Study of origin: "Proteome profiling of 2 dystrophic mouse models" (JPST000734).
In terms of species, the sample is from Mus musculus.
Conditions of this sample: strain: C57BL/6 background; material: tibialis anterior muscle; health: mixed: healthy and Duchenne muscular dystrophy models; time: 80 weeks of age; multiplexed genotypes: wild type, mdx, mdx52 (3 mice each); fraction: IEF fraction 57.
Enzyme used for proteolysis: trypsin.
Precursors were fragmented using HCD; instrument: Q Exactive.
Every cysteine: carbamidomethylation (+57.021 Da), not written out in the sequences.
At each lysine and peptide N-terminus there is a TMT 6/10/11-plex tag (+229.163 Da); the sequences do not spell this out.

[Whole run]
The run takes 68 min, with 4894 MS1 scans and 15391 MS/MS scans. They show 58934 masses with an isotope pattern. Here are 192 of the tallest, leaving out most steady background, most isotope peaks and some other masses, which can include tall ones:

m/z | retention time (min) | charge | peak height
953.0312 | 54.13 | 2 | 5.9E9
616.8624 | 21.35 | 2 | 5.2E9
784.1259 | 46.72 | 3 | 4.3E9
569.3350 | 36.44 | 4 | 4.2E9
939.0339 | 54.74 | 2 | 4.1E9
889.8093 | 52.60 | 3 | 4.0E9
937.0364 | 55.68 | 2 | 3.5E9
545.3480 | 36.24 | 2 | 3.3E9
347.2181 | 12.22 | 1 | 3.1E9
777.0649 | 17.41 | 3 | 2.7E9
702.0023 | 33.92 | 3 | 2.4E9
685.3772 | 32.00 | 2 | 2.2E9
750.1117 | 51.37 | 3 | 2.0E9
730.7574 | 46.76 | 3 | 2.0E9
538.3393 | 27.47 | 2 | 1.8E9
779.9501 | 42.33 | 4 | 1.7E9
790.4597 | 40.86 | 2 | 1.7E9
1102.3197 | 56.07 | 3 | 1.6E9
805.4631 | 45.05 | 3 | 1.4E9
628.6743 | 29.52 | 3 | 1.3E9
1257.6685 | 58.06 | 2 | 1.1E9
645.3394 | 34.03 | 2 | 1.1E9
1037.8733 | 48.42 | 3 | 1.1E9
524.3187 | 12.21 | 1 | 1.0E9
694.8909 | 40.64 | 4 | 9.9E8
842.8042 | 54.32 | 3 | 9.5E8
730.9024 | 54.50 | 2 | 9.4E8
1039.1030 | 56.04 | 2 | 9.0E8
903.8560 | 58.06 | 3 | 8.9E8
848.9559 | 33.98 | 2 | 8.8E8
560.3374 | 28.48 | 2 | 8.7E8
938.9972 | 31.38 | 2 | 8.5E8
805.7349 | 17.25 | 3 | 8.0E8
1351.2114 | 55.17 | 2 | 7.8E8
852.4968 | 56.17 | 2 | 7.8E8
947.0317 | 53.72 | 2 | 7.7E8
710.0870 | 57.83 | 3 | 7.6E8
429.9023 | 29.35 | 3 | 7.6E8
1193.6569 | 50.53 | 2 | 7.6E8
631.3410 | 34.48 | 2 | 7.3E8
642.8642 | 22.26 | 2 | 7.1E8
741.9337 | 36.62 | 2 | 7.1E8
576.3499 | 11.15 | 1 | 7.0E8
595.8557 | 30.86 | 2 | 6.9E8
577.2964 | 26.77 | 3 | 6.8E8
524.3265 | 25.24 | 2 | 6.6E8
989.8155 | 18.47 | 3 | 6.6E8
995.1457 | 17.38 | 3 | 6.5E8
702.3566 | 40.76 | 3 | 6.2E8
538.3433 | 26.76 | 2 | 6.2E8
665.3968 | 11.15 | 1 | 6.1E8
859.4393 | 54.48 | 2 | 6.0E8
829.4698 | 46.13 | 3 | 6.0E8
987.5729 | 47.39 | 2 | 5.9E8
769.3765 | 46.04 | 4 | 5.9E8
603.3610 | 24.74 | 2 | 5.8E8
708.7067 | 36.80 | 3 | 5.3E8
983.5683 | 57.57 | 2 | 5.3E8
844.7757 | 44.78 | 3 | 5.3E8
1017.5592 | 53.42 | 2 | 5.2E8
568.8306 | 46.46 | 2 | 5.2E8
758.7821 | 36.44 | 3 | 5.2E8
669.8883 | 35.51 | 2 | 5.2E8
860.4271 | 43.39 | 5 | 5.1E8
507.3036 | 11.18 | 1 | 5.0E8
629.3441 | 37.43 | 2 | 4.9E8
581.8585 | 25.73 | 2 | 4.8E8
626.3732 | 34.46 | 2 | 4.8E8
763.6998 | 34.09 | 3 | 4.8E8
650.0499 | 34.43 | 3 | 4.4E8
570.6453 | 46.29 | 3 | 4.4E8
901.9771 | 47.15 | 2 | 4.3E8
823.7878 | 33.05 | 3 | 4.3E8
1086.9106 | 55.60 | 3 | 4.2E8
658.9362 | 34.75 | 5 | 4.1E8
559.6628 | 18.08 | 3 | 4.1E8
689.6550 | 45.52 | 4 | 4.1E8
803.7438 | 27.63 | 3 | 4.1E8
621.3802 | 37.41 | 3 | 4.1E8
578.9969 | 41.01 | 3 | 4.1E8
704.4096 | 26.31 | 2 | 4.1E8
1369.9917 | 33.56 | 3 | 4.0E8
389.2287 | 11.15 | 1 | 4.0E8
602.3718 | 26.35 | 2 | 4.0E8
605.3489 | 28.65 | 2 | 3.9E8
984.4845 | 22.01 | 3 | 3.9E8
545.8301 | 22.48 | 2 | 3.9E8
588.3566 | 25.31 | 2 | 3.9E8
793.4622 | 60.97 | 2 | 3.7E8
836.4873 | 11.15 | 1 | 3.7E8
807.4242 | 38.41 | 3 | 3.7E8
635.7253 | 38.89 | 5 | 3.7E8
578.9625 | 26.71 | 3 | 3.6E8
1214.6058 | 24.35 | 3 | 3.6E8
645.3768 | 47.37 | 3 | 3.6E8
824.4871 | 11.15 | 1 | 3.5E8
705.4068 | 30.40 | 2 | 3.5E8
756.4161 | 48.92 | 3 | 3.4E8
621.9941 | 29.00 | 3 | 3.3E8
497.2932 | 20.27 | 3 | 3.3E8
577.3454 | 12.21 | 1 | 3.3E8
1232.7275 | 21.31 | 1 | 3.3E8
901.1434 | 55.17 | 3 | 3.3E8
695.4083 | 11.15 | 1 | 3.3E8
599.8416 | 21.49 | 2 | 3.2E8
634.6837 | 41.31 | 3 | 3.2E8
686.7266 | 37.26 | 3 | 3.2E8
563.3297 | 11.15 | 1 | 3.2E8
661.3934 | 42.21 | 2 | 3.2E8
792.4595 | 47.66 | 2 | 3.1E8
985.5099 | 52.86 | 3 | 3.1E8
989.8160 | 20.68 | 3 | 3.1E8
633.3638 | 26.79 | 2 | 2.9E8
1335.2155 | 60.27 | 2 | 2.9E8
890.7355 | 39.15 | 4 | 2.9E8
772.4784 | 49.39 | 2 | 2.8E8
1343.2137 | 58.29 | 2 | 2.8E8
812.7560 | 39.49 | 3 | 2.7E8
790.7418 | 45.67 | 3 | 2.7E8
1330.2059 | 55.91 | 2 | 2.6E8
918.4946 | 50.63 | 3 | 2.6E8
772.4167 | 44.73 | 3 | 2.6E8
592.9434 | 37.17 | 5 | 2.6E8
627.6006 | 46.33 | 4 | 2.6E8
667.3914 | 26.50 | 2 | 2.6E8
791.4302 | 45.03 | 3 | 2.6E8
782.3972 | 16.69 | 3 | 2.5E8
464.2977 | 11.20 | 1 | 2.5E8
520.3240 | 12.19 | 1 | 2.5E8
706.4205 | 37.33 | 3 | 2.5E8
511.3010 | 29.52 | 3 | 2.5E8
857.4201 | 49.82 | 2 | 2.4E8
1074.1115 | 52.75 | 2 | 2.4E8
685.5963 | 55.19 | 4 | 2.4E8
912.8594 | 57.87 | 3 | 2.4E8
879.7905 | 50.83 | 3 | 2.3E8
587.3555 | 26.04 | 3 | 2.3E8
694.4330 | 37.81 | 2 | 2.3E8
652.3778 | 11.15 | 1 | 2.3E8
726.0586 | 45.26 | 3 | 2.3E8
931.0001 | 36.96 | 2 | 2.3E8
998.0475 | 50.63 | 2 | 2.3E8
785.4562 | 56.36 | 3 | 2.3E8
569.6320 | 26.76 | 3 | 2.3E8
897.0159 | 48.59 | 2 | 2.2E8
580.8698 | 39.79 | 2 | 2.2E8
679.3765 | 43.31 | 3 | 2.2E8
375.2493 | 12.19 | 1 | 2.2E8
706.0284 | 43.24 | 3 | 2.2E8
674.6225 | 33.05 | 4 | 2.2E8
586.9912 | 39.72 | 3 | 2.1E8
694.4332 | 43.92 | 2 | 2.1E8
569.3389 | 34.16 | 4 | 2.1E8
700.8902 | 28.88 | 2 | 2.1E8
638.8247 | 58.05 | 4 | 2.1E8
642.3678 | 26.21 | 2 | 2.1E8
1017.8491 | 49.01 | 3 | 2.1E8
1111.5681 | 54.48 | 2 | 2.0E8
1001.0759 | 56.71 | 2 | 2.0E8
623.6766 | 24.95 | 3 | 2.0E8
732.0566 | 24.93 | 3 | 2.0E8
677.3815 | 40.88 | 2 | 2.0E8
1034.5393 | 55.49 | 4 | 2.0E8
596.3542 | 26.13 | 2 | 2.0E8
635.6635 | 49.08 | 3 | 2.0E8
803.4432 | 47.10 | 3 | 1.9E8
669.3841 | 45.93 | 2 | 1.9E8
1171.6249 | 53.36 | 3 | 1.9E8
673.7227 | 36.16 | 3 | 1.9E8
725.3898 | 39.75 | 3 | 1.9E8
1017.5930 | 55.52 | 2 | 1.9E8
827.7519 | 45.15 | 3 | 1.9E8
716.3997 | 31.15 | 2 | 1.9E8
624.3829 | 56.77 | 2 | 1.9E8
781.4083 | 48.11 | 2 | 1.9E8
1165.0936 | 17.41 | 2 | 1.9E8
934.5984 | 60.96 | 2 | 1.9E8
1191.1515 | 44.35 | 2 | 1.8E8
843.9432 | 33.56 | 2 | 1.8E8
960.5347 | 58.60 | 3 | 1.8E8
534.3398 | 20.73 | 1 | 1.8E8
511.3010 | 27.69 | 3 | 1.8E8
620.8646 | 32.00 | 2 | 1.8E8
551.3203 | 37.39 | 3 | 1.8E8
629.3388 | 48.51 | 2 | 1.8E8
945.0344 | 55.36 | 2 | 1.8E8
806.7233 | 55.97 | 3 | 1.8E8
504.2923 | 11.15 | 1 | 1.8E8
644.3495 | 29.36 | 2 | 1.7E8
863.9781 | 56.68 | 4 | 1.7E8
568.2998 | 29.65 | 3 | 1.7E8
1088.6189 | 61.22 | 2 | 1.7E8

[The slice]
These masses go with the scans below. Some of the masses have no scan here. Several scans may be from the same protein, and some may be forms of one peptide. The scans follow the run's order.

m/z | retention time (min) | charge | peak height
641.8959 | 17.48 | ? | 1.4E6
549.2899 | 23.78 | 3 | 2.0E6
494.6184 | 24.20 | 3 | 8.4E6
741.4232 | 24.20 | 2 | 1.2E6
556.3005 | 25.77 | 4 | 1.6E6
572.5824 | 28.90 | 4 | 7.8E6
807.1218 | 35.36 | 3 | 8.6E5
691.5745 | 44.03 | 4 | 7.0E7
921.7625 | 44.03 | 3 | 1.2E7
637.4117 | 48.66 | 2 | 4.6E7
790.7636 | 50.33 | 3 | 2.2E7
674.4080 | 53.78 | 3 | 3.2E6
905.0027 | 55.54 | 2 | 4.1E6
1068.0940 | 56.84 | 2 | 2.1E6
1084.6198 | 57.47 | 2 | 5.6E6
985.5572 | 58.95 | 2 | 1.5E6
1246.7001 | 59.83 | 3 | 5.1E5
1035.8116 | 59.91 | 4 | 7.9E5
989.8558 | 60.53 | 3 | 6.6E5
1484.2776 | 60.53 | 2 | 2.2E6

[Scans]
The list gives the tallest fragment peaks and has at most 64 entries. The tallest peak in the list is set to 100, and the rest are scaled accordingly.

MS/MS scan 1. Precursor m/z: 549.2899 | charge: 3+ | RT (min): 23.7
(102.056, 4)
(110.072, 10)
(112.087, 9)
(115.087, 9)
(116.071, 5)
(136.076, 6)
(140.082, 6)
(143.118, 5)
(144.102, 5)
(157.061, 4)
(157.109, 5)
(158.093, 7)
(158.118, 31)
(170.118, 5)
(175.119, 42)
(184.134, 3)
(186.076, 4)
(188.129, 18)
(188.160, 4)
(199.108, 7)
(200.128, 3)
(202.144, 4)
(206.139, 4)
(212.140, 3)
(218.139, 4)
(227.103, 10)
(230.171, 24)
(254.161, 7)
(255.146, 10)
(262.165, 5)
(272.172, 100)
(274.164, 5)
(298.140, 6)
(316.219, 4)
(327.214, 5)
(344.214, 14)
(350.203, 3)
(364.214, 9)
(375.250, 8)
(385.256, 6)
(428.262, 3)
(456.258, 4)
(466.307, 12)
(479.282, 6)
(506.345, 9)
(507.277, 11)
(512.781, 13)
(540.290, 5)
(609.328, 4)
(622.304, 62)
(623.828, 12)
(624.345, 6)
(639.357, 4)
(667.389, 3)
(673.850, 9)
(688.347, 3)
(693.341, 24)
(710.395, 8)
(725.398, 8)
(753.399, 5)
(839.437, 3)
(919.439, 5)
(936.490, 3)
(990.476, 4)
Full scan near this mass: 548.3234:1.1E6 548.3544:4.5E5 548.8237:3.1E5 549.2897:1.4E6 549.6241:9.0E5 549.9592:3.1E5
Fragment annotation: 272.172: y2, 622.304: b3, 175.119: y1, 693.341: b4, 230.171: intact tag, 344.214: b1, 512.781: y9^2, 507.277: b2, 227.103: int PE, 255.146: y2-17, 112.087: R-17 immonium, 364.214: y6^2, 710.395: y6-17, 254.161: y2-18, 158.093: y1-17, 199.108: int PE-28, 298.140: int APE, 136.076: Y immonium, 479.282: a2, 540.290: y4-17, 919.439: b6, 327.214: int AVR, 157.109: y1-18, 456.258: int EAVR, 990.476: b7, 316.219: a1, 102.056: E immonium, 639.357: y5-17, 839.437: y7-17, 936.490: y8-17
Sequence: NYDAPEAVREPR (confident)
Protein: 85/88 kDa calcium-independent phospholipase A2 (Pla2g6, P97819)

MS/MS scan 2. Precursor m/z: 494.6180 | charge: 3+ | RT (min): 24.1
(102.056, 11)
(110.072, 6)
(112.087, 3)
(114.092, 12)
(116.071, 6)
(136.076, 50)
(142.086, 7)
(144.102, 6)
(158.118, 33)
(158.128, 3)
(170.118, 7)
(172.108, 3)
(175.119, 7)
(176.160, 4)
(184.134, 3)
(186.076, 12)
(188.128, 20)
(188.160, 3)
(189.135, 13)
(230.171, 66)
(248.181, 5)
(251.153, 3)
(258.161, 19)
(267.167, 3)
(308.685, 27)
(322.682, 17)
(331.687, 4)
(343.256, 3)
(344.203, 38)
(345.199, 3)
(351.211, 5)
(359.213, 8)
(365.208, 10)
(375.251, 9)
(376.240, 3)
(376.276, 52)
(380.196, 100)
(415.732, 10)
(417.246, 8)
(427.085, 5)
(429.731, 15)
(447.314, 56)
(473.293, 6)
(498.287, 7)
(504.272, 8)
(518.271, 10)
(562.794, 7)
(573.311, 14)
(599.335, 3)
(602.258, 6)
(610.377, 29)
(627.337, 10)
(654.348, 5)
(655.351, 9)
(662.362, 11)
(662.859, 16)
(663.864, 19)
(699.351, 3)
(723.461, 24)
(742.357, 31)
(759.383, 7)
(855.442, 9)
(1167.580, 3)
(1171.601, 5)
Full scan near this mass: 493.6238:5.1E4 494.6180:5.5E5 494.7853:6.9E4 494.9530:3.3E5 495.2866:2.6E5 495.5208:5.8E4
Fragment annotation: 380.196: b4^2, 230.171: intact tag, 447.314: y2, 376.276: y1, 136.076: Y immonium, 742.357: b4-17, 610.377: y3, 723.461: y4, 258.161: b2^2, 322.682: b3^2, 102.056: E immonium, 627.337: b3-17, 518.271: b6^2, 855.442: b5-17, 359.213: b1, 759.383: b4, 498.287: b2-17, 112.087: R-17 immonium
Sequence: EREDLYAK (confident)
Protein: Early endosome antigen 1 (Eea1, Q8BL66)

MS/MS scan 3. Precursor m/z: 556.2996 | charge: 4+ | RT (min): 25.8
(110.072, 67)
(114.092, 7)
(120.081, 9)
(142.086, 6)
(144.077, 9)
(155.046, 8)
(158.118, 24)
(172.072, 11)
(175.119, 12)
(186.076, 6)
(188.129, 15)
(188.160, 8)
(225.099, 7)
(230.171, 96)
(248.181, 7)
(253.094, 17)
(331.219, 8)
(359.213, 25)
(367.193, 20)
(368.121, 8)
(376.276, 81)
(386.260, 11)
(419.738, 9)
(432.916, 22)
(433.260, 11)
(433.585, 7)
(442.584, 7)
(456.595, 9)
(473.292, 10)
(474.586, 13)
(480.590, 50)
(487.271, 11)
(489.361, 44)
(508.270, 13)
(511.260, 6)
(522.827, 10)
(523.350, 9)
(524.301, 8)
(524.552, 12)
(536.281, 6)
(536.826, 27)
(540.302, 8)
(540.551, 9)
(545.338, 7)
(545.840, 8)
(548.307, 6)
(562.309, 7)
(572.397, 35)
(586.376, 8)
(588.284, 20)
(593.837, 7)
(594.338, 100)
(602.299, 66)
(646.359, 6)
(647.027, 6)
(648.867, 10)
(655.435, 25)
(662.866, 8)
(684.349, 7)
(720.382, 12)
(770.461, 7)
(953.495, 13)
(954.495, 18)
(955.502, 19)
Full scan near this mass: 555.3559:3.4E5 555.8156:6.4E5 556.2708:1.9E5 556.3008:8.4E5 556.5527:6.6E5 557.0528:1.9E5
Fragment annotation: 594.338: b6^2, 230.171: intact tag, 376.276: y1, 110.072: H immonium, 602.299: b3, 480.590: b8^3, 489.361: y2, 572.397: y3-64, 536.826: b5^2, 359.213: b1, 253.094: int DH, 720.382: b8^2, 487.271: b2, 473.292: int KD, 540.551: precursor-64^4 iso1, 662.866: b7^2, 540.302: precursor-64^4, 331.219: a1, 586.376: int DIK, 368.121: int DHD, 225.099: int DH-28
Sequence: EQDIKDHDM(ox)M(ox)LK (confident)
Protein: Guanylate-binding protein 6 (Gbp6, A0A0G2JDV3)

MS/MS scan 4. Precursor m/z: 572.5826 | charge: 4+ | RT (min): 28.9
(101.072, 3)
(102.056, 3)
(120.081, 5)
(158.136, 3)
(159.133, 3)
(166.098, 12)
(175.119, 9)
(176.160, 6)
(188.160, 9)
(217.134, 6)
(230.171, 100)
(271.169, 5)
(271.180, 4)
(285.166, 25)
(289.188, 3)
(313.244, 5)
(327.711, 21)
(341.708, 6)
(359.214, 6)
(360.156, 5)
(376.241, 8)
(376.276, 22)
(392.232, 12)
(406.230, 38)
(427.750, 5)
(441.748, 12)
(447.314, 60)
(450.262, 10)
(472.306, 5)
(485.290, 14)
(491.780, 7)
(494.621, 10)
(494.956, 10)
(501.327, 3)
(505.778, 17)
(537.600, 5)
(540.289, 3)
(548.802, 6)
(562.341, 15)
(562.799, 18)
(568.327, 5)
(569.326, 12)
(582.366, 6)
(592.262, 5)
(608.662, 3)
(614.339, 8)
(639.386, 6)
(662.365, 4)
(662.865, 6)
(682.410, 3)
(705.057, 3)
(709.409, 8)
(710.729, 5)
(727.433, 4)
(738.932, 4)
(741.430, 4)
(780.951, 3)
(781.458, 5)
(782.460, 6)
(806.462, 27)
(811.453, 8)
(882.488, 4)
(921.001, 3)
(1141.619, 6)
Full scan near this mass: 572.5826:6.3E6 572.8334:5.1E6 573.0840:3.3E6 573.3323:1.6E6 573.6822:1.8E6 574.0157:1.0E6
Fragment annotation: no ion series assigned
Sequence: none found

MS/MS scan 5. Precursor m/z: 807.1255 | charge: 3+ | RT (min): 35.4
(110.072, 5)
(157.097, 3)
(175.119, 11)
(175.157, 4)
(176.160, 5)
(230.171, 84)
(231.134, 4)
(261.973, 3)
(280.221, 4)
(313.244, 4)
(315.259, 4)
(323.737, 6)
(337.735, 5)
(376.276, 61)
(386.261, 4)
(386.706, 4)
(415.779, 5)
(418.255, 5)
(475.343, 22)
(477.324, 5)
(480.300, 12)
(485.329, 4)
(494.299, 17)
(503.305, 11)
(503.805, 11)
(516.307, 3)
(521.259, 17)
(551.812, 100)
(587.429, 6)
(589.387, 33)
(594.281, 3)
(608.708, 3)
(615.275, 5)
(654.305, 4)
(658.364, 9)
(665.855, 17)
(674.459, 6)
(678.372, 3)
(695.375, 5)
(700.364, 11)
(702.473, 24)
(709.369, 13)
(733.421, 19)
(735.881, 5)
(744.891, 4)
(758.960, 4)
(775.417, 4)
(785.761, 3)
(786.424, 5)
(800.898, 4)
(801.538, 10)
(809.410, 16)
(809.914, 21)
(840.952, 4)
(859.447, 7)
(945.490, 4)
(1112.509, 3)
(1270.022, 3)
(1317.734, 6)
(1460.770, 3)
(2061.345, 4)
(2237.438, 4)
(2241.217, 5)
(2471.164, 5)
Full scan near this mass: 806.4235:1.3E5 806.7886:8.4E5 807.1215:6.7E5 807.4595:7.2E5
Fragment annotation: 551.812: b6^2, 230.171: intact tag, 376.276: y1, 589.387: y3, 702.473: y4, 475.343: y2, 809.914: b12^2 iso1, 665.855: b9^2, 494.299: b5^2, 809.410: b12^2, 709.369: b10^2, 700.364: b10-18^2, 801.538: y5, 587.429: b1, 674.459: b2, 337.735: b2^2, 735.881: b11-18^2, 386.261: b3^2, 744.891: b11^2, 800.898: b12-17^2
Sequence: KSPSEN(deam)GGNSAEVLNVK picked at isotope +1 (probable)
Protein: Myosin light chain kinase, smooth muscle (Mylk, Q6PDN3)

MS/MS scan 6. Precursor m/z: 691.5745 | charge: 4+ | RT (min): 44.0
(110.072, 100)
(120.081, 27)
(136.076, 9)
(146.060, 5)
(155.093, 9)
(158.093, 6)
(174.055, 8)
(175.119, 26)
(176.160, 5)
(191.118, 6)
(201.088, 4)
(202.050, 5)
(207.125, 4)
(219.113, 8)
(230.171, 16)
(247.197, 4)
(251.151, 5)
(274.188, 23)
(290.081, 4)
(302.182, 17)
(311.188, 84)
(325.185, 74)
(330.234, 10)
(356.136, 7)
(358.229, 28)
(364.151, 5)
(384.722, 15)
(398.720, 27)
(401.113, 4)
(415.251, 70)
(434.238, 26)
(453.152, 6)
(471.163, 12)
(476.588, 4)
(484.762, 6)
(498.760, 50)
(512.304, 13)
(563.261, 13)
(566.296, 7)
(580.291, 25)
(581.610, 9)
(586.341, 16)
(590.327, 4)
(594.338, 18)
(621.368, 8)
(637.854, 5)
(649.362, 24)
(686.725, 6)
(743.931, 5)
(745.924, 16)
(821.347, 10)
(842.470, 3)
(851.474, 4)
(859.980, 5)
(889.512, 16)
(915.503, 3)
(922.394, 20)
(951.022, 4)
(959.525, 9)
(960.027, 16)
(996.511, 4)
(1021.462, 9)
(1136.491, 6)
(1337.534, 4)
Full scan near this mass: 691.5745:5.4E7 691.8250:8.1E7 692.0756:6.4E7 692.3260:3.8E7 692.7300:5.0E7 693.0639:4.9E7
Fragment annotation: 110.072: H immonium, 325.185: b4^2, 415.251: b2, 498.760: b7^2, 358.229: b1, 120.081: F immonium, 398.720: b5^2, 175.119: y1, 434.238: b6^2, 580.291: b8^2, 649.362: b4, 274.188: y2, 922.394: y7, 230.171: intact tag, 512.304: b3, 563.261: y4, 471.163: int HW(diox)D, 821.347: y6, 330.234: a1, 136.076: Y immonium, 581.610: b12^3, 1021.462: y8, 621.368: a4, 219.113: int FA, 356.136: int HW(diox), 158.093: y1-17, 1136.491: y9, 191.118: int FA-28, 364.151: int AEY, 251.151: int LH, 290.081: int EC, 996.511: b7, 1337.534: y10-17, 201.088: int AE
Sequence: QGPHFAEYLHW(diox)DVTEECEVR (probable)
Protein: Myomesin 2 (Myom2, Q14BI5)

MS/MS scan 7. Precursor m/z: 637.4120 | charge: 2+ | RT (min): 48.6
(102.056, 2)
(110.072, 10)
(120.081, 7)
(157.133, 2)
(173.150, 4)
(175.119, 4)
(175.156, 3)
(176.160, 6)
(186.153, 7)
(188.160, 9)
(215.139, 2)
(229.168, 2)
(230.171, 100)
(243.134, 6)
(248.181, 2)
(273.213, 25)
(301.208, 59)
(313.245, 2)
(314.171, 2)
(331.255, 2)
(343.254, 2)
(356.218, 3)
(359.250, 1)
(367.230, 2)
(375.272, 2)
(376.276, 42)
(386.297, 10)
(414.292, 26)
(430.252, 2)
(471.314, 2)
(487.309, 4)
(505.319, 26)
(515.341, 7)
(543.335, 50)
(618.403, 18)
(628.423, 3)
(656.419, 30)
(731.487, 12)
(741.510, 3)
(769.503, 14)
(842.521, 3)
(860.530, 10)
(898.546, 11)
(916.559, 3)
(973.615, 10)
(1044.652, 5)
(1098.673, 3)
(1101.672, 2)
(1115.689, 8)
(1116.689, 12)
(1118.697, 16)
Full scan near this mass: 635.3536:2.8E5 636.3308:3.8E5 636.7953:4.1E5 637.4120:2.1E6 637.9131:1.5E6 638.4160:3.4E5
Fragment annotation: 230.171: intact tag, 301.208: b1, 543.335: b3, 376.276: y1, 656.419: b4, 505.319: y2, 414.292: b2, 273.213: a1, 618.403: y3, 769.503: b5, 731.487: y4, 898.546: b6, 860.530: y5, 386.297: a2, 973.615: y6, 515.341: a3, 243.134: int IE, 487.309: y6^2, 628.423: a4, 356.218: int IEI, 741.510: a5, 842.521: y5-18, 215.139: int IE-28, 102.056: E immonium, 359.250: y1-17
Sequence: AIEILEK (likely); alternatively AIELLEK (unlikely); alternatively ALELLEK (unlikely)
Protein: a variant or close relative of Guanylate-binding protein 6 (Gbp6, A0A0G2JDV3)

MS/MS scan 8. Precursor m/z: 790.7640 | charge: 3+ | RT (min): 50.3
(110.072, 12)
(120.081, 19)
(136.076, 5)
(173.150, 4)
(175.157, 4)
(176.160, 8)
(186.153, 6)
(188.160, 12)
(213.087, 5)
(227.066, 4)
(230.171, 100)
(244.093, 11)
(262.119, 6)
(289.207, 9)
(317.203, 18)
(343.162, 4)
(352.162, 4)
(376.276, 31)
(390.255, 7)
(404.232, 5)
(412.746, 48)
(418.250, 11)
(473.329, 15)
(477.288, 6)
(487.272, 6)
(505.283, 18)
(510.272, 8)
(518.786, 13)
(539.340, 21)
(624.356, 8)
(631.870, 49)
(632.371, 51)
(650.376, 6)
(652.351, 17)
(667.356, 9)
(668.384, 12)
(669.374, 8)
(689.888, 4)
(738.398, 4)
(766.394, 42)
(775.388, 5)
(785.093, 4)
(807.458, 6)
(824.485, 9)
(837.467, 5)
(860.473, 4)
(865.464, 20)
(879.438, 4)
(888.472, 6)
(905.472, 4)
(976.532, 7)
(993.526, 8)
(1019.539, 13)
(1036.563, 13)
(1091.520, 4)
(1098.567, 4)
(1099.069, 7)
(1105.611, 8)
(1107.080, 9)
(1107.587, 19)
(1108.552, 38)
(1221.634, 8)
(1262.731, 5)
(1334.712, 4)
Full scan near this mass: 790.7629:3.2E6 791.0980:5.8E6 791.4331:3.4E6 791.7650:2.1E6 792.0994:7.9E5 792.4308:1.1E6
Fragment annotation: 230.171: intact tag, 632.371: y8^2 iso1, 631.870: y8^2, 412.746: y4^2, 766.394: b5, 1108.552: b8, 376.276: y1, 539.340: y2, 865.464: b6, 120.081: F immonium, 505.283: b3, 317.203: b1, 652.351: b4, 1036.563: y6, 1019.539: y6-17, 518.786: y6^2, 668.384: y3, 418.250: b2, 244.093: int QD, 824.485: y4, 289.207: a1, 510.272: y6-17^2, 1221.634: b9, 624.356: a4, 993.526: b7, 390.255: a2, 262.119: int FN, 650.376: y3-18, 487.272: b3-18, 807.458: y4-17, 477.288: a3, 213.087: int PD, 404.232: y4-17^2, 136.076: Y immonium, 837.467: a6, 1262.731: y8, 785.093: precursor-17^3, 1091.520: b8-17, 343.162: int VQD, 1334.712: b10, 738.398: a5
Sequence: STSFNVQDLLPDREYK (confident)
Protein: Myosin light chain kinase, smooth muscle (Mylk, Q6PDN3)

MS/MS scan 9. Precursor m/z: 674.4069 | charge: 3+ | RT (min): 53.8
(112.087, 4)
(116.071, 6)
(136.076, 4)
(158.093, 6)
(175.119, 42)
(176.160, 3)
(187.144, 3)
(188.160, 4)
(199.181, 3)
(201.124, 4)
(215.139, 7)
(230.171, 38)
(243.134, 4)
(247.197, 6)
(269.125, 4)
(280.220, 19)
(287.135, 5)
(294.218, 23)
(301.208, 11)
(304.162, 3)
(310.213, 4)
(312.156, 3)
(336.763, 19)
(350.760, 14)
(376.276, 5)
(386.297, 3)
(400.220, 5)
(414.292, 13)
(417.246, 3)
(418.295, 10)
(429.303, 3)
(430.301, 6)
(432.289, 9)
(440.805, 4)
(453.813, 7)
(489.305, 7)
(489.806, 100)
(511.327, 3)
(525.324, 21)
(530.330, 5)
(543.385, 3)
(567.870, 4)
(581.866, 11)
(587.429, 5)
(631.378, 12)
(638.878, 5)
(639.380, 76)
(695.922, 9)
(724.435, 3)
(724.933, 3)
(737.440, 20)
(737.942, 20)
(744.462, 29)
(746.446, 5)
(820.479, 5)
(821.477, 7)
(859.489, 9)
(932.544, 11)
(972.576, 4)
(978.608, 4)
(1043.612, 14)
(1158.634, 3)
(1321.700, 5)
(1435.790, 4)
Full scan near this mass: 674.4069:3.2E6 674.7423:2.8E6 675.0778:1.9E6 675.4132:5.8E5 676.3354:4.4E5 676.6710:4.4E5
Fragment annotation: 489.806: b4^2, 639.380: b7^2, 175.119: y1, 230.171: intact tag, 744.462: y6, 294.218: b1^2, 525.324: b5^2, 737.942: b9-18^2 iso1, 737.440: b9-18^2, 1043.612: y9, 350.760: b2^2, 631.378: y5, 581.866: b6^2, 695.922: b8^2, 432.289: b3^2, 859.489: y7, 215.139: int IT, 158.093: y1-17, 287.135: y2-17, 587.429: b1, 530.330: y4, 400.220: y3-17, 746.446: b9^2, 1321.700: y11, 978.608: b4, 112.087: R-17 immonium, 972.576: y8, 243.134: int IE, 136.076: Y immonium, 417.246: y3, 1158.634: y10, 187.144: int IT-28, 304.162: y2
Sequence: KIYDALDITLIER (confident)
Protein: Arginine--tRNA ligase, cytoplasmic (Rars1, Q9D0I9)

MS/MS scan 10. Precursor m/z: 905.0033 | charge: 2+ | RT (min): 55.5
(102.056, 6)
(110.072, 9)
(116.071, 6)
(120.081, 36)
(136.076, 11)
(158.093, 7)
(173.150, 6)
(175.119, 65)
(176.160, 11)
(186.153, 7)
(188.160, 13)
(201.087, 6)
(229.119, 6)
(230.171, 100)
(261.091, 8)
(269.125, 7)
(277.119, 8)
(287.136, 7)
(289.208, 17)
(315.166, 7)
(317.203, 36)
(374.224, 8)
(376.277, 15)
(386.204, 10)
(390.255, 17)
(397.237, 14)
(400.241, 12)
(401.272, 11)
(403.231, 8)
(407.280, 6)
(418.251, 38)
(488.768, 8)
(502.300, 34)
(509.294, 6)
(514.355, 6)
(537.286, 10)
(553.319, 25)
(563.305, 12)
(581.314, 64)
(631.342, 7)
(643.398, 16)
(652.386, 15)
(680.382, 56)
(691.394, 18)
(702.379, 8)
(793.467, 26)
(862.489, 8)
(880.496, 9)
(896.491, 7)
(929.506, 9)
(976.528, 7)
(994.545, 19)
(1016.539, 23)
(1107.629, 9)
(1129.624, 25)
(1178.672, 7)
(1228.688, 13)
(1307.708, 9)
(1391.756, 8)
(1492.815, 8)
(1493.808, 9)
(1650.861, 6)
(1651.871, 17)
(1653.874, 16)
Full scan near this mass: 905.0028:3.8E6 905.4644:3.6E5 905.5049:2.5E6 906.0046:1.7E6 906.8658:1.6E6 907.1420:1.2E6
Fragment annotation: 230.171: intact tag, 175.119: y1, 581.314: b3, 680.382: b4, 418.251: b2, 317.203: b1, 502.300: y4, 793.467: b5, 553.319: a3, 1129.624: y10, 1016.539: y9, 994.545: b7, 289.208: a1, 390.255: a2, 652.386: a4, 1228.688: y11, 400.241: b2-18, 563.305: b3-18, 136.076: Y immonium, 386.204: y3-17, 880.496: b6, 1493.808: y13 iso1, 1307.708: b10, 1107.629: b8, 929.506: y8, 1391.756: y12, 702.379: y6, 1492.815: y13, 862.489: b6-18, 403.231: y3, 976.528: b7-18, 315.166: int LSN, 896.491: precursor-17^2, 287.136: y2-17, 1178.672: b9, 631.342: y5, 158.093: y1-17, 229.119: int EV, 201.087: int AE, 102.056: E immonium
Sequence: STYVLSNLAEVVER (confident)
Protein: F-box only protein 22 (Fbxo22, Q78JE5)

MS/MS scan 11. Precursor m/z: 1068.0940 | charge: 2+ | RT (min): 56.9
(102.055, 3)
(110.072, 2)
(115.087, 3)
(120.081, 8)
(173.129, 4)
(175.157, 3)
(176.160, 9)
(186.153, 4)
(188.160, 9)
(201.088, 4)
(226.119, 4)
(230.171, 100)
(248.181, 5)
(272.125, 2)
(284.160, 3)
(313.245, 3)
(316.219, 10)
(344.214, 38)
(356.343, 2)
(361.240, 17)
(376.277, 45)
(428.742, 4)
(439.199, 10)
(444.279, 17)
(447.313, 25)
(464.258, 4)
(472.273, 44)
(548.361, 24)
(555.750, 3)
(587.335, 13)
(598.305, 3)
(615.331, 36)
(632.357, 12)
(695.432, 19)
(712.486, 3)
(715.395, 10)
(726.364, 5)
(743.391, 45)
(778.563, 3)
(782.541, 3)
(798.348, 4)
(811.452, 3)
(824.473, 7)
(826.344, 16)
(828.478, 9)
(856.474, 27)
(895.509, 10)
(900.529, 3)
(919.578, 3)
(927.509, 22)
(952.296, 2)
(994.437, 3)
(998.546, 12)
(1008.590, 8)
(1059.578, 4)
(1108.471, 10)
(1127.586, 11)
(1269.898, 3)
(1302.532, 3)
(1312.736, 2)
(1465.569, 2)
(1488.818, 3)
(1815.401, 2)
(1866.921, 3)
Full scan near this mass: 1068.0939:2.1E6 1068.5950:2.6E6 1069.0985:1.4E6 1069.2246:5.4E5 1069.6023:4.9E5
Fragment annotation: 230.171: intact tag, 376.277: y1, 743.391: b4, 472.273: b2, 344.214: b1, 615.331: b3, 856.474: b5, 447.313: y2, 548.361: y3, 927.509: b6, 695.432: y4, 444.279: a2, 587.335: a3, 998.546: b7, 1127.586: b8, 715.395: a4, 895.509: y6, 316.219: a1, 828.478: a5, 120.081: F immonium, 1008.590: y7, 824.473: y5, 726.364: b4-17, 201.088: int AE, 1059.578: precursor-17^2, 598.305: b3-17, 102.055: E immonium, 272.125: int QE(me)
Sequence: NQE(me)QLAAELAEFTAK (probable)
Protein: Radixin (Rdx, P26043)

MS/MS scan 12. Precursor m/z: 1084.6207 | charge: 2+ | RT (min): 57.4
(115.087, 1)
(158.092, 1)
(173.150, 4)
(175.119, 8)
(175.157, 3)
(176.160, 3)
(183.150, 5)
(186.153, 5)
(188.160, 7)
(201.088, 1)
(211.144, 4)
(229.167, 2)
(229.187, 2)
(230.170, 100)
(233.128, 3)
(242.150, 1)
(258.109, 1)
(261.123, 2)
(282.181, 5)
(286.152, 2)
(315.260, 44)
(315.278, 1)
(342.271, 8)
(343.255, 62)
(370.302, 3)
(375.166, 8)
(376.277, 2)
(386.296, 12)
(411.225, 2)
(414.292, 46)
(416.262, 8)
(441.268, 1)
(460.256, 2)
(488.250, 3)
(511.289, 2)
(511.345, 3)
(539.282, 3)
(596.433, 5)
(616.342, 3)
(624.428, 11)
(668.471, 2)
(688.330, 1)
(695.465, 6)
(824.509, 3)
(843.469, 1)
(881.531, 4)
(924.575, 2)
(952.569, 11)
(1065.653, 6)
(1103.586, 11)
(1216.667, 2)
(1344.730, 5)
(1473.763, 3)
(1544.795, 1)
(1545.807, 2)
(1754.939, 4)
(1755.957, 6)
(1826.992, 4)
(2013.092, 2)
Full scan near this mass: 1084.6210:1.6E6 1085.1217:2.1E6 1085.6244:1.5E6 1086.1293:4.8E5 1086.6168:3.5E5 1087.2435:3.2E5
Fragment annotation: 230.170: intact tag, 343.255: b1, 414.292: b2, 315.260: a1, 386.296: a2, 1103.586: y9, 952.569: b8, 624.428: b4, 175.119: y1, 416.262: y3, 375.166: int PYN, 1065.653: b9, 1755.957: y16 iso1, 695.465: b5, 1344.730: y12, 183.150: int PL-28, 596.433: a4, 282.181: int APL, 211.144: int PL, 881.531: b7, 1754.939: y16, 824.509: b6, 511.345: b3, 233.128: int PY-28, 616.342: y5, 1473.763: y13, 539.282: int PLAEGA, 488.250: int LPYN, 411.225: int PLAE, 286.152: y2-17, 924.575: a8, 261.123: int PY, 1216.667: y10, 688.330: int PYNLAE, 258.109: int AEG, 1544.795: y14, 242.150: int LQ, 201.088: int AE, 158.092: y1-17, 843.469: y7
Sequence: IAPLAEGALPYNLAELQR (confident)
Protein: Electrogenic aspartate/glutamate antiporter SLC25A12, mitochondrial (Slc25a12, Q8BH59)

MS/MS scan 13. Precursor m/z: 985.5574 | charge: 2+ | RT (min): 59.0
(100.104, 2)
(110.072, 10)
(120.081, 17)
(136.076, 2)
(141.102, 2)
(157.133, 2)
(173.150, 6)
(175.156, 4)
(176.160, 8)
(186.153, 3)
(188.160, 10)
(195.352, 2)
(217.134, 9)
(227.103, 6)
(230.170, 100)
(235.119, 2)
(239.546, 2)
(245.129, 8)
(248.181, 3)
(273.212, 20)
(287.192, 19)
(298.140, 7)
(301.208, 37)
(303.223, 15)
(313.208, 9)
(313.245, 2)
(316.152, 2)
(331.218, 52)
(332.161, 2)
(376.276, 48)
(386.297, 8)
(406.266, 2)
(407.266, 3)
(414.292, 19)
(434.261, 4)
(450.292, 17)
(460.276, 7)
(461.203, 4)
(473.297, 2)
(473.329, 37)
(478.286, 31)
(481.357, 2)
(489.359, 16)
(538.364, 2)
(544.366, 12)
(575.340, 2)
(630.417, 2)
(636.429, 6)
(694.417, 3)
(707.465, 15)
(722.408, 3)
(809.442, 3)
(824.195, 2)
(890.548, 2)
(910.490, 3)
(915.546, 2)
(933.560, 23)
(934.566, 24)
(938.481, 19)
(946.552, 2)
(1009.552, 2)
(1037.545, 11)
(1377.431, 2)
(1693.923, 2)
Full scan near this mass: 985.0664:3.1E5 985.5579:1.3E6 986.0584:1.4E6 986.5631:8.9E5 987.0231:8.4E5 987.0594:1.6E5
Fragment annotation: 230.170: intact tag, 331.218: b1, 376.276: y1, 478.286: b2, 934.566: y6 iso1, 933.560: y6, 938.481: b6, 450.292: a2, 120.081: F immonium, 489.359: y2, 303.223: a1, 707.465: y4, 1037.545: b7, 217.134: int FP-28, 245.129: int FP, 298.140: int PEA, 460.276: b2-18, 227.103: int PE, 636.429: y3, 461.203: int PFSE, 910.490: a6, 722.408: b4, 809.442: b5, 694.417: a4, 332.161: int PFS, 915.546: y6-18, 316.152: int SEV, 1009.552: a7, 575.340: b3
Sequence: TFPFSEVPEAFLK (confident)
Protein: NAD(P)H oxidoreductase RTN4IP1, mitochondrial (Rtn4ip1, Q924D0)

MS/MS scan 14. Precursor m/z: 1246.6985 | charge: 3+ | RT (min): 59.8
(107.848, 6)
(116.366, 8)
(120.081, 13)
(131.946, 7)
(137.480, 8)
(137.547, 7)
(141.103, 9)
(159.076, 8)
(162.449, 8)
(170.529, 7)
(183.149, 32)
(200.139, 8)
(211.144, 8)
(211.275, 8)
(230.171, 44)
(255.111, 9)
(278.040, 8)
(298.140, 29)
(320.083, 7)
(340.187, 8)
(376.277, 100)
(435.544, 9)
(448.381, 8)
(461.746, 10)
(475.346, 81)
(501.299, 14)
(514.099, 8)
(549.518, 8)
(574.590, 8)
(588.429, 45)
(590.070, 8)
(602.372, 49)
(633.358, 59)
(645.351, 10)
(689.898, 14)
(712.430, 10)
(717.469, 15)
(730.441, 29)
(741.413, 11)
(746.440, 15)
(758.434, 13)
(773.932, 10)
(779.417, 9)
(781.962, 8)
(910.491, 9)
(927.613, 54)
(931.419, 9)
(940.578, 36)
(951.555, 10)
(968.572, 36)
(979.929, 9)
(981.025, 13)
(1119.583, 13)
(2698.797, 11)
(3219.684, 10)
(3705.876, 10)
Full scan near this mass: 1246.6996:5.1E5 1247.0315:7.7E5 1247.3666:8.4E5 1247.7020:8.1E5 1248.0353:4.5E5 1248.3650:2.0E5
Fragment annotation: 376.277: y1, 475.346: y2, 633.358: b10^2, 927.613: y6, 588.429: y3, 230.171: intact tag, 968.572: b7, 940.578: a7, 183.149: int IP-28, 298.140: int PAE, 730.441: a5, 717.469: y4, 746.440: b12^2, 501.299: b2, 689.898: b11^2, 120.081: F immonium, 758.434: b5, 741.413: b5-17, 645.351: b4, 951.555: y16^2, 910.491: b16-17^2, 211.144: int IP, 781.962: b13^2, 340.187: int PLE
Sequence: RDGSIPLPAEILAGGCAGGSQVIFTNPLEIVK (probable)
Protein: Electrogenic aspartate/glutamate antiporter SLC25A12, mitochondrial (Slc25a12, Q8BH59)

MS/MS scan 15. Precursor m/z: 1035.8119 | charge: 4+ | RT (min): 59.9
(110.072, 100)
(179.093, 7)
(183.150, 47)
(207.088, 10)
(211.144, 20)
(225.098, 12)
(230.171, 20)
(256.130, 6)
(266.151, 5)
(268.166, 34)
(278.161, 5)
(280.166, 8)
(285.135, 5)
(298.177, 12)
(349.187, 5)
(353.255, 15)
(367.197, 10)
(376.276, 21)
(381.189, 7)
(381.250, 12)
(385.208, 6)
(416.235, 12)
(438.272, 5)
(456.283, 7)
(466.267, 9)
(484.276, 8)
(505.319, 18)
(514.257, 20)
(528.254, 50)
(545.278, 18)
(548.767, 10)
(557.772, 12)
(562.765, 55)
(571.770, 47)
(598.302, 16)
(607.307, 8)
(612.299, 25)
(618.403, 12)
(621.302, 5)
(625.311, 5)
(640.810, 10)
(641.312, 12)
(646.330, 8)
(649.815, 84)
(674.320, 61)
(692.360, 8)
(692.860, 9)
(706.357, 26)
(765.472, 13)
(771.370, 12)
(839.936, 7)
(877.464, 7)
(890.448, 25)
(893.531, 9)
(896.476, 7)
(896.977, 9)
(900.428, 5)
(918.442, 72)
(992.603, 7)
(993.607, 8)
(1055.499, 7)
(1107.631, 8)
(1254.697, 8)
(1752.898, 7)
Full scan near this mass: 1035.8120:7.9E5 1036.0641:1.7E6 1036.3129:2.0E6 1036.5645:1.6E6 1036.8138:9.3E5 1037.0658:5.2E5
Fragment annotation: 110.072: H immonium, 649.815: b10^2, 918.442: b6, 674.320: b4, 562.765: b8-18^2, 528.254: b7^2, 571.770: b8^2, 183.150: int LP-28, 268.166: int GLP, 706.357: b11^2, 612.299: b9-18^2, 890.448: a6, 376.276: y1, 230.171: intact tag, 211.144: int LP, 545.278: b3, 505.319: y2, 765.472: y4, 618.403: y3, 416.235: b2, 298.177: int PLS, 381.250: int GLPI, 771.370: b5, 225.098: int HS, 641.312: b10-18^2 iso1, 640.810: b10-18^2, 207.088: int HS-18, 893.531: y5, 896.977: b15^2 iso1, 1254.697: y8, 484.276: int PLSSV, 280.166: int PLS-18, 1107.631: y7, 993.607: y6 iso1, 992.603: y6, 839.936: b14^2, 1055.499: b7, 896.476: b15^2, 381.189: int HSVG, 385.208: int PLSS, 621.302: b9^2, 285.135: int FH, 625.311: int PFHSVG, 900.428: b6-18
Sequence: GEEEPFHSVGLPIGLPLSSVIPYTHFDVQFLEK (confident)
Protein: Myomesin 2 (Myom2, Q14BI5)

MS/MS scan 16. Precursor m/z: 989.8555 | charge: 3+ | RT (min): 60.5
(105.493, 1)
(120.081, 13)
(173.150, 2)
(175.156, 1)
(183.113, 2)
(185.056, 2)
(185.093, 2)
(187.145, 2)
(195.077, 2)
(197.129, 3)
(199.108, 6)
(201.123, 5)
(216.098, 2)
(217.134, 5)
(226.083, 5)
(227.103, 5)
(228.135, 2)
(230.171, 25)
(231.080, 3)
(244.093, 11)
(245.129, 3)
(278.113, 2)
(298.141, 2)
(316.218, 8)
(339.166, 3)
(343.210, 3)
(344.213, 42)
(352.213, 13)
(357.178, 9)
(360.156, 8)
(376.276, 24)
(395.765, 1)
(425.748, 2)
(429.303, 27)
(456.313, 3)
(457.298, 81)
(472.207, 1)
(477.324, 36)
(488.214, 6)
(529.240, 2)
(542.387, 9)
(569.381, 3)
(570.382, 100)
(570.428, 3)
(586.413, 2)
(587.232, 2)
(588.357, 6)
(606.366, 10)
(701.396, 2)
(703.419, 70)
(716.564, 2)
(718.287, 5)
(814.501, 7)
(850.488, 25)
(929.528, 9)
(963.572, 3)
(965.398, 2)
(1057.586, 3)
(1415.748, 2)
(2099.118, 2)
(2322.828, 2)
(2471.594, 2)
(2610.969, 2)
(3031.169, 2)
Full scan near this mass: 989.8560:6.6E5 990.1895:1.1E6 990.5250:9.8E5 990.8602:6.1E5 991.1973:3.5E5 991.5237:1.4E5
Fragment annotation: 570.382: b3, 457.298: b2, 703.419: y4, 344.213: b1, 477.324: y2, 429.303: a2, 230.171: intact tag, 850.488: y5, 376.276: y1, 120.081: F immonium, 352.213: y4^2, 244.093: int DQ, 606.366: y3, 357.178: int LNE, 929.528: b6, 542.387: a3, 316.218: a1, 360.156: int PFD, 814.501: b5, 588.357: y3-18, 199.108: int PE-28, 488.214: int PFDQ, 217.134: int PF-28, 227.103: int PE, 963.572: y6, 245.129: int PF, 343.210: y4-18^2, 1057.586: b7, 339.166: int LNE-18, 425.748: y5^2, 228.135: int LN, 216.098: int DQ-28, 472.207: int DLNE
Sequence: NIIPFDQM(ox)TIDDLNEIFPETK (confident)
Protein: ATP synthase peripheral stalk subunit d, mitochondrial (Atp5pd, Q9DCX2)

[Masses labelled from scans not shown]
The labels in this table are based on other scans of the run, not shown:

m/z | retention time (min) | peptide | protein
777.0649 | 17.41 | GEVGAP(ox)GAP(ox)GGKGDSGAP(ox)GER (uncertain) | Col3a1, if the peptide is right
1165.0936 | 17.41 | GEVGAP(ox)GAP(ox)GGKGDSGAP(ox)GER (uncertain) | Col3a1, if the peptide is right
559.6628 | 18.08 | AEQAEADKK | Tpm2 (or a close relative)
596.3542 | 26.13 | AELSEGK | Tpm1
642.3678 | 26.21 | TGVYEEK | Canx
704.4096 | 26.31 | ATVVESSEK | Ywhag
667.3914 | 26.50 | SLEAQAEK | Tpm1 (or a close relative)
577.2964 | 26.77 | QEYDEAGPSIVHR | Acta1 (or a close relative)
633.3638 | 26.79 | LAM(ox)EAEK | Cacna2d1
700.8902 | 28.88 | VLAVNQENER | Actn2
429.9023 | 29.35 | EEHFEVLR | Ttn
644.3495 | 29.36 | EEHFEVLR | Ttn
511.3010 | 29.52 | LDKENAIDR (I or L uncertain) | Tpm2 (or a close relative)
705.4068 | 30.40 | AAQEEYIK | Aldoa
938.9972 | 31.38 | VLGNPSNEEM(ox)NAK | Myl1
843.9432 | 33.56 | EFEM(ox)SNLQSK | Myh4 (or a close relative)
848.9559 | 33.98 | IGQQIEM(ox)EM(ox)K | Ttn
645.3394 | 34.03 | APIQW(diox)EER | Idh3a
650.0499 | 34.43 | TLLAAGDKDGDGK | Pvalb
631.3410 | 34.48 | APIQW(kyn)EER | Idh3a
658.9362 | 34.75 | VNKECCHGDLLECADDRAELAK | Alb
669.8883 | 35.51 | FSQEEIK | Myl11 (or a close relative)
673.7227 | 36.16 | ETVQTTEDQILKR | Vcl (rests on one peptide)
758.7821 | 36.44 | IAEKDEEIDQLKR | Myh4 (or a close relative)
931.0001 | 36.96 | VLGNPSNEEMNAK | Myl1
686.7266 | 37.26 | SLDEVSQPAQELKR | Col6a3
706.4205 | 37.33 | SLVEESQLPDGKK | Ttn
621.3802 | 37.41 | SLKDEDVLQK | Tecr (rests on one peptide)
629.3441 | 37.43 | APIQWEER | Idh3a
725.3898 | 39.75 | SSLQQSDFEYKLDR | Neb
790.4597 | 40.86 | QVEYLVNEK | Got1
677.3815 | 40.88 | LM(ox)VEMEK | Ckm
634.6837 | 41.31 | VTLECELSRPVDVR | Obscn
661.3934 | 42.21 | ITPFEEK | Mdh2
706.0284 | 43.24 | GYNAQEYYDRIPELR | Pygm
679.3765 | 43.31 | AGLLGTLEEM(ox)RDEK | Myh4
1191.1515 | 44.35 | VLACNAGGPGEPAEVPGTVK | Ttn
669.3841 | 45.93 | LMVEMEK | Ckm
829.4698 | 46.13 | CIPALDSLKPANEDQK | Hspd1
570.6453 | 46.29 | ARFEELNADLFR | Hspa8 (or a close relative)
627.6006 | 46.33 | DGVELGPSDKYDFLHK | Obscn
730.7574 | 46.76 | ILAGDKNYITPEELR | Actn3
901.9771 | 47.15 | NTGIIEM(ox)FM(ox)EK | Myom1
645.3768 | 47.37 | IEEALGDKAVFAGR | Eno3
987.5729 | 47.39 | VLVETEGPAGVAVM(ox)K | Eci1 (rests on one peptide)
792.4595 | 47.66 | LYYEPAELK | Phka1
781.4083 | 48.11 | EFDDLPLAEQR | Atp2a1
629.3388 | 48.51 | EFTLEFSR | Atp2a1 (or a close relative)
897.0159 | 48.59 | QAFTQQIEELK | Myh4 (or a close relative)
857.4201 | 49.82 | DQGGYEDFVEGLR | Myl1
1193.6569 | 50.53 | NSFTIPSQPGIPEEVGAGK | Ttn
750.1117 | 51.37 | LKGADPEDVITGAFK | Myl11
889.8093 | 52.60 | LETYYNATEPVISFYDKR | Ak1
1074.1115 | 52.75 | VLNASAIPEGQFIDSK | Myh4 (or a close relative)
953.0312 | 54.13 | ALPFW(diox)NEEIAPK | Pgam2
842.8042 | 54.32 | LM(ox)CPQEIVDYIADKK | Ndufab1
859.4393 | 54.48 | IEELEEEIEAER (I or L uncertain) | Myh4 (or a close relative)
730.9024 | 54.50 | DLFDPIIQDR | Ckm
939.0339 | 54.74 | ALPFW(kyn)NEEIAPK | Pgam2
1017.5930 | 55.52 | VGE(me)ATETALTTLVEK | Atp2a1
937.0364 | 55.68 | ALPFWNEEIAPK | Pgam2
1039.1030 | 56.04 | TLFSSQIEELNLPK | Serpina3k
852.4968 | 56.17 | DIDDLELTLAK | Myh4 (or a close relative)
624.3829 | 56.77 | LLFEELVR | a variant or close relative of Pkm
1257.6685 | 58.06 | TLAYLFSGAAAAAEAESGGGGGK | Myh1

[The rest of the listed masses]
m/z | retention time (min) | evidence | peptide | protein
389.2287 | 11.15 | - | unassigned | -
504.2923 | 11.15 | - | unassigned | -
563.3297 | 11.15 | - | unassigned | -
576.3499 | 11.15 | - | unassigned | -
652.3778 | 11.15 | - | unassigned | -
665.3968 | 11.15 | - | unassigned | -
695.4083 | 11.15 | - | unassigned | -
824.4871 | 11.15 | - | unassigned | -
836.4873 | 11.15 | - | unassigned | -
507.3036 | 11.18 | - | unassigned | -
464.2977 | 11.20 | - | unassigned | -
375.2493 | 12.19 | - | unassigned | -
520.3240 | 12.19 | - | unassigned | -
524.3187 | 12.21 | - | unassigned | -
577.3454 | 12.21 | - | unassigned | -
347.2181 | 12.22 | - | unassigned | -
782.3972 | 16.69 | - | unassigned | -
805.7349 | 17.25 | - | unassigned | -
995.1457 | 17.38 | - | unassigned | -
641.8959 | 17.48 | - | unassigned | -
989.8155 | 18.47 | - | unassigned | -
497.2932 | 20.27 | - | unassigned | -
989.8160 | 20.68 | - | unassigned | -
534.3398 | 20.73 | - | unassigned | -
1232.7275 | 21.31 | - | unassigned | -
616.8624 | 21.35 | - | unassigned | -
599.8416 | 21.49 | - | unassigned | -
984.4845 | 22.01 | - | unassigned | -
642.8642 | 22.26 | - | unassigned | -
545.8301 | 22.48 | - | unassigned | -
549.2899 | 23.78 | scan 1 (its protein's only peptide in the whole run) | NYDAPEAVREPR | Pla2g6 (rests on one peptide)
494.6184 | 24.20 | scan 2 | EREDLYAK | Eea1
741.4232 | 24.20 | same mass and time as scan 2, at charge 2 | EREDLYAK | Eea1
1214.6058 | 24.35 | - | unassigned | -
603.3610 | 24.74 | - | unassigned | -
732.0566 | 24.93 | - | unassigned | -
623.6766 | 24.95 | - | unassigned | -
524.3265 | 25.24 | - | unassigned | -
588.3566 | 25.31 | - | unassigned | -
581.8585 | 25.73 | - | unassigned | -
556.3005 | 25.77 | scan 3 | EQDIKDHDM(ox)M(ox)LK | Gbp6
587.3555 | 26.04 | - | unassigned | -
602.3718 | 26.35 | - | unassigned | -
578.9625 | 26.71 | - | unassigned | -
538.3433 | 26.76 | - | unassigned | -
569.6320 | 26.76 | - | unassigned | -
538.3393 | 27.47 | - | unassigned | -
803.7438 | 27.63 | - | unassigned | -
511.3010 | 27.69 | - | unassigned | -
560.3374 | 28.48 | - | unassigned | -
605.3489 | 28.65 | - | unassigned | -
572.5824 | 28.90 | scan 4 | unassigned | -
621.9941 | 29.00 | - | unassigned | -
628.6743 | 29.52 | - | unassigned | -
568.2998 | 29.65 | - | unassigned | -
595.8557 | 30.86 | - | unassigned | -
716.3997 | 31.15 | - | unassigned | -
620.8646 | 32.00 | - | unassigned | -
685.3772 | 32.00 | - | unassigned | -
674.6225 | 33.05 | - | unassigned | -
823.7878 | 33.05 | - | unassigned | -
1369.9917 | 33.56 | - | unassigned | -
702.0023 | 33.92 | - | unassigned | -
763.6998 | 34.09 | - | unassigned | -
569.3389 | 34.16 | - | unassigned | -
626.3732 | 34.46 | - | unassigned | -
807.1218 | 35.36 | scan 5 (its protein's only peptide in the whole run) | KSPSEN(deam)GGNSAEVLNVK picked at isotope +1 | Mylk (rests on one peptide)
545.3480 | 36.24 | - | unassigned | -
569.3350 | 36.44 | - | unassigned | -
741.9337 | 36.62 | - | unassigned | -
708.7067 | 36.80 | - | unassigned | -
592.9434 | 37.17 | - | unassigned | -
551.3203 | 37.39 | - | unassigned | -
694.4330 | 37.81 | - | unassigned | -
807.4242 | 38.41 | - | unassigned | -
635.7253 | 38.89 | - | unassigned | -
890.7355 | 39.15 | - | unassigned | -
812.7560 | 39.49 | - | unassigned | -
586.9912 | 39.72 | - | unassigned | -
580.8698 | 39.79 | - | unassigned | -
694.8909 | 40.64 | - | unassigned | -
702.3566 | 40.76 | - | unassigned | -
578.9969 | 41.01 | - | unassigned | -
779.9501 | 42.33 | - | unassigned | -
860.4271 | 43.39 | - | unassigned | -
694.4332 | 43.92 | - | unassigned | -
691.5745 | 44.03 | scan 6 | QGPHFAEYLHW(diox)DVTEECEVR | Myom2
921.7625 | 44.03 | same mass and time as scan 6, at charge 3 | QGPHFAEYLHW(diox)DVTEECEVR | Myom2
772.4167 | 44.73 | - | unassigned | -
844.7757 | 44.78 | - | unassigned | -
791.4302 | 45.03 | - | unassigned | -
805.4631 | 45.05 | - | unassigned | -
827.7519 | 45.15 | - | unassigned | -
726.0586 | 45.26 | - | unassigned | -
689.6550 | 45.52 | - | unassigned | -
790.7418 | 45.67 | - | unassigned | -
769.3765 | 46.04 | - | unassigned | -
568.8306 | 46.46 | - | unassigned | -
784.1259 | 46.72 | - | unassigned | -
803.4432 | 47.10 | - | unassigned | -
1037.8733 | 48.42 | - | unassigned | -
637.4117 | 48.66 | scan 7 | AIEILEK (I or L uncertain) | a variant or close relative of Gbp6
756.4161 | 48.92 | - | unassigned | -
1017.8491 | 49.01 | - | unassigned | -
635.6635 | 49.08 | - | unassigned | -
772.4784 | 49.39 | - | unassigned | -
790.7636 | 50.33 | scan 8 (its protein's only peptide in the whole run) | STSFNVQDLLPDREYK | Mylk (rests on one peptide)
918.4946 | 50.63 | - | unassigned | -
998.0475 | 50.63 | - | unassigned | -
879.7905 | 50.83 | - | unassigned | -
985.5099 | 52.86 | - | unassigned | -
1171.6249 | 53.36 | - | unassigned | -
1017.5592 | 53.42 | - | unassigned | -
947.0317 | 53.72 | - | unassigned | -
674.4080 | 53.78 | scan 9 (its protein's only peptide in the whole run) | KIYDALDITLIER | Rars1 (rests on one peptide)
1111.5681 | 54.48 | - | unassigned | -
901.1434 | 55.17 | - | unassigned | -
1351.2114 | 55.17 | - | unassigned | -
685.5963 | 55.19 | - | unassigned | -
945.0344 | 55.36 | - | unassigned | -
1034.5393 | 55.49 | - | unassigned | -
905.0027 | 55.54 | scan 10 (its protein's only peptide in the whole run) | STYVLSNLAEVVER | Fbxo22 (rests on one peptide)
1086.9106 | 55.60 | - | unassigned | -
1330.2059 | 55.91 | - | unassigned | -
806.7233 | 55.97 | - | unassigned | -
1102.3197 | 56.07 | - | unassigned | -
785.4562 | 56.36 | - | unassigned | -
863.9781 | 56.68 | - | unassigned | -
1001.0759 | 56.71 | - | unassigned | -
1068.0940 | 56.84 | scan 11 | NQE(me)QLAAELAEFTAK | Rdx
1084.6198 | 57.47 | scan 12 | IAPLAEGALPYNLAELQR | Slc25a12
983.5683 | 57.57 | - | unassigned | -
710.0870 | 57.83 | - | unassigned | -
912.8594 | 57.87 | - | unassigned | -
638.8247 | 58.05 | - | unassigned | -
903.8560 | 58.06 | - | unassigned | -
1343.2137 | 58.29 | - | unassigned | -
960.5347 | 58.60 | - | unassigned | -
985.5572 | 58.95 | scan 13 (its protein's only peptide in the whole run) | TFPFSEVPEAFLK | Rtn4ip1 (rests on one peptide)
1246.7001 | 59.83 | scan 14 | RDGSIPLPAEILAGGCAGGSQVIFTNPLEIVK | Slc25a12
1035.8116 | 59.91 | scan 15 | GEEEPFHSVGLPIGLPLSSVIPYTHFDVQFLEK | Myom2
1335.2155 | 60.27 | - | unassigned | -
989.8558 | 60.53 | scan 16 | NIIPFDQM(ox)TIDDLNEIFPETK | Atp5pd
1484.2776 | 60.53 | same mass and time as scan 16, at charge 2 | NIIPFDQM(ox)TIDDLNEIFPETK | Atp5pd
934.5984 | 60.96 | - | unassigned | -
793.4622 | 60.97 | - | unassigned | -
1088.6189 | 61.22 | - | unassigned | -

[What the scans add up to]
- Scans 3 and 7: 2 peptides of Guanylate-binding protein 6 (Gbp6, A0A0G2JDV3) or of its close relatives.
- Scans 5 and 8: 2 peptides of Myosin light chain kinase, smooth muscle (Mylk, Q6PDN3). These scans cover residues 977-993 and 1408-1423 of its 1941 residues.
- Scans 6 and 15: 2 peptides of Myomesin 2 (Myom2, Q14BI5). These scans cover residues 251-283 and 1128-1147 of its 1463 residues.
- Scans 12 and 14: 2 peptides of Electrogenic aspartate/glutamate antiporter SLC25A12, mitochondrial (Slc25a12, Q8BH59). These scans cover residues 292-309 and 420-451 of its 677 residues.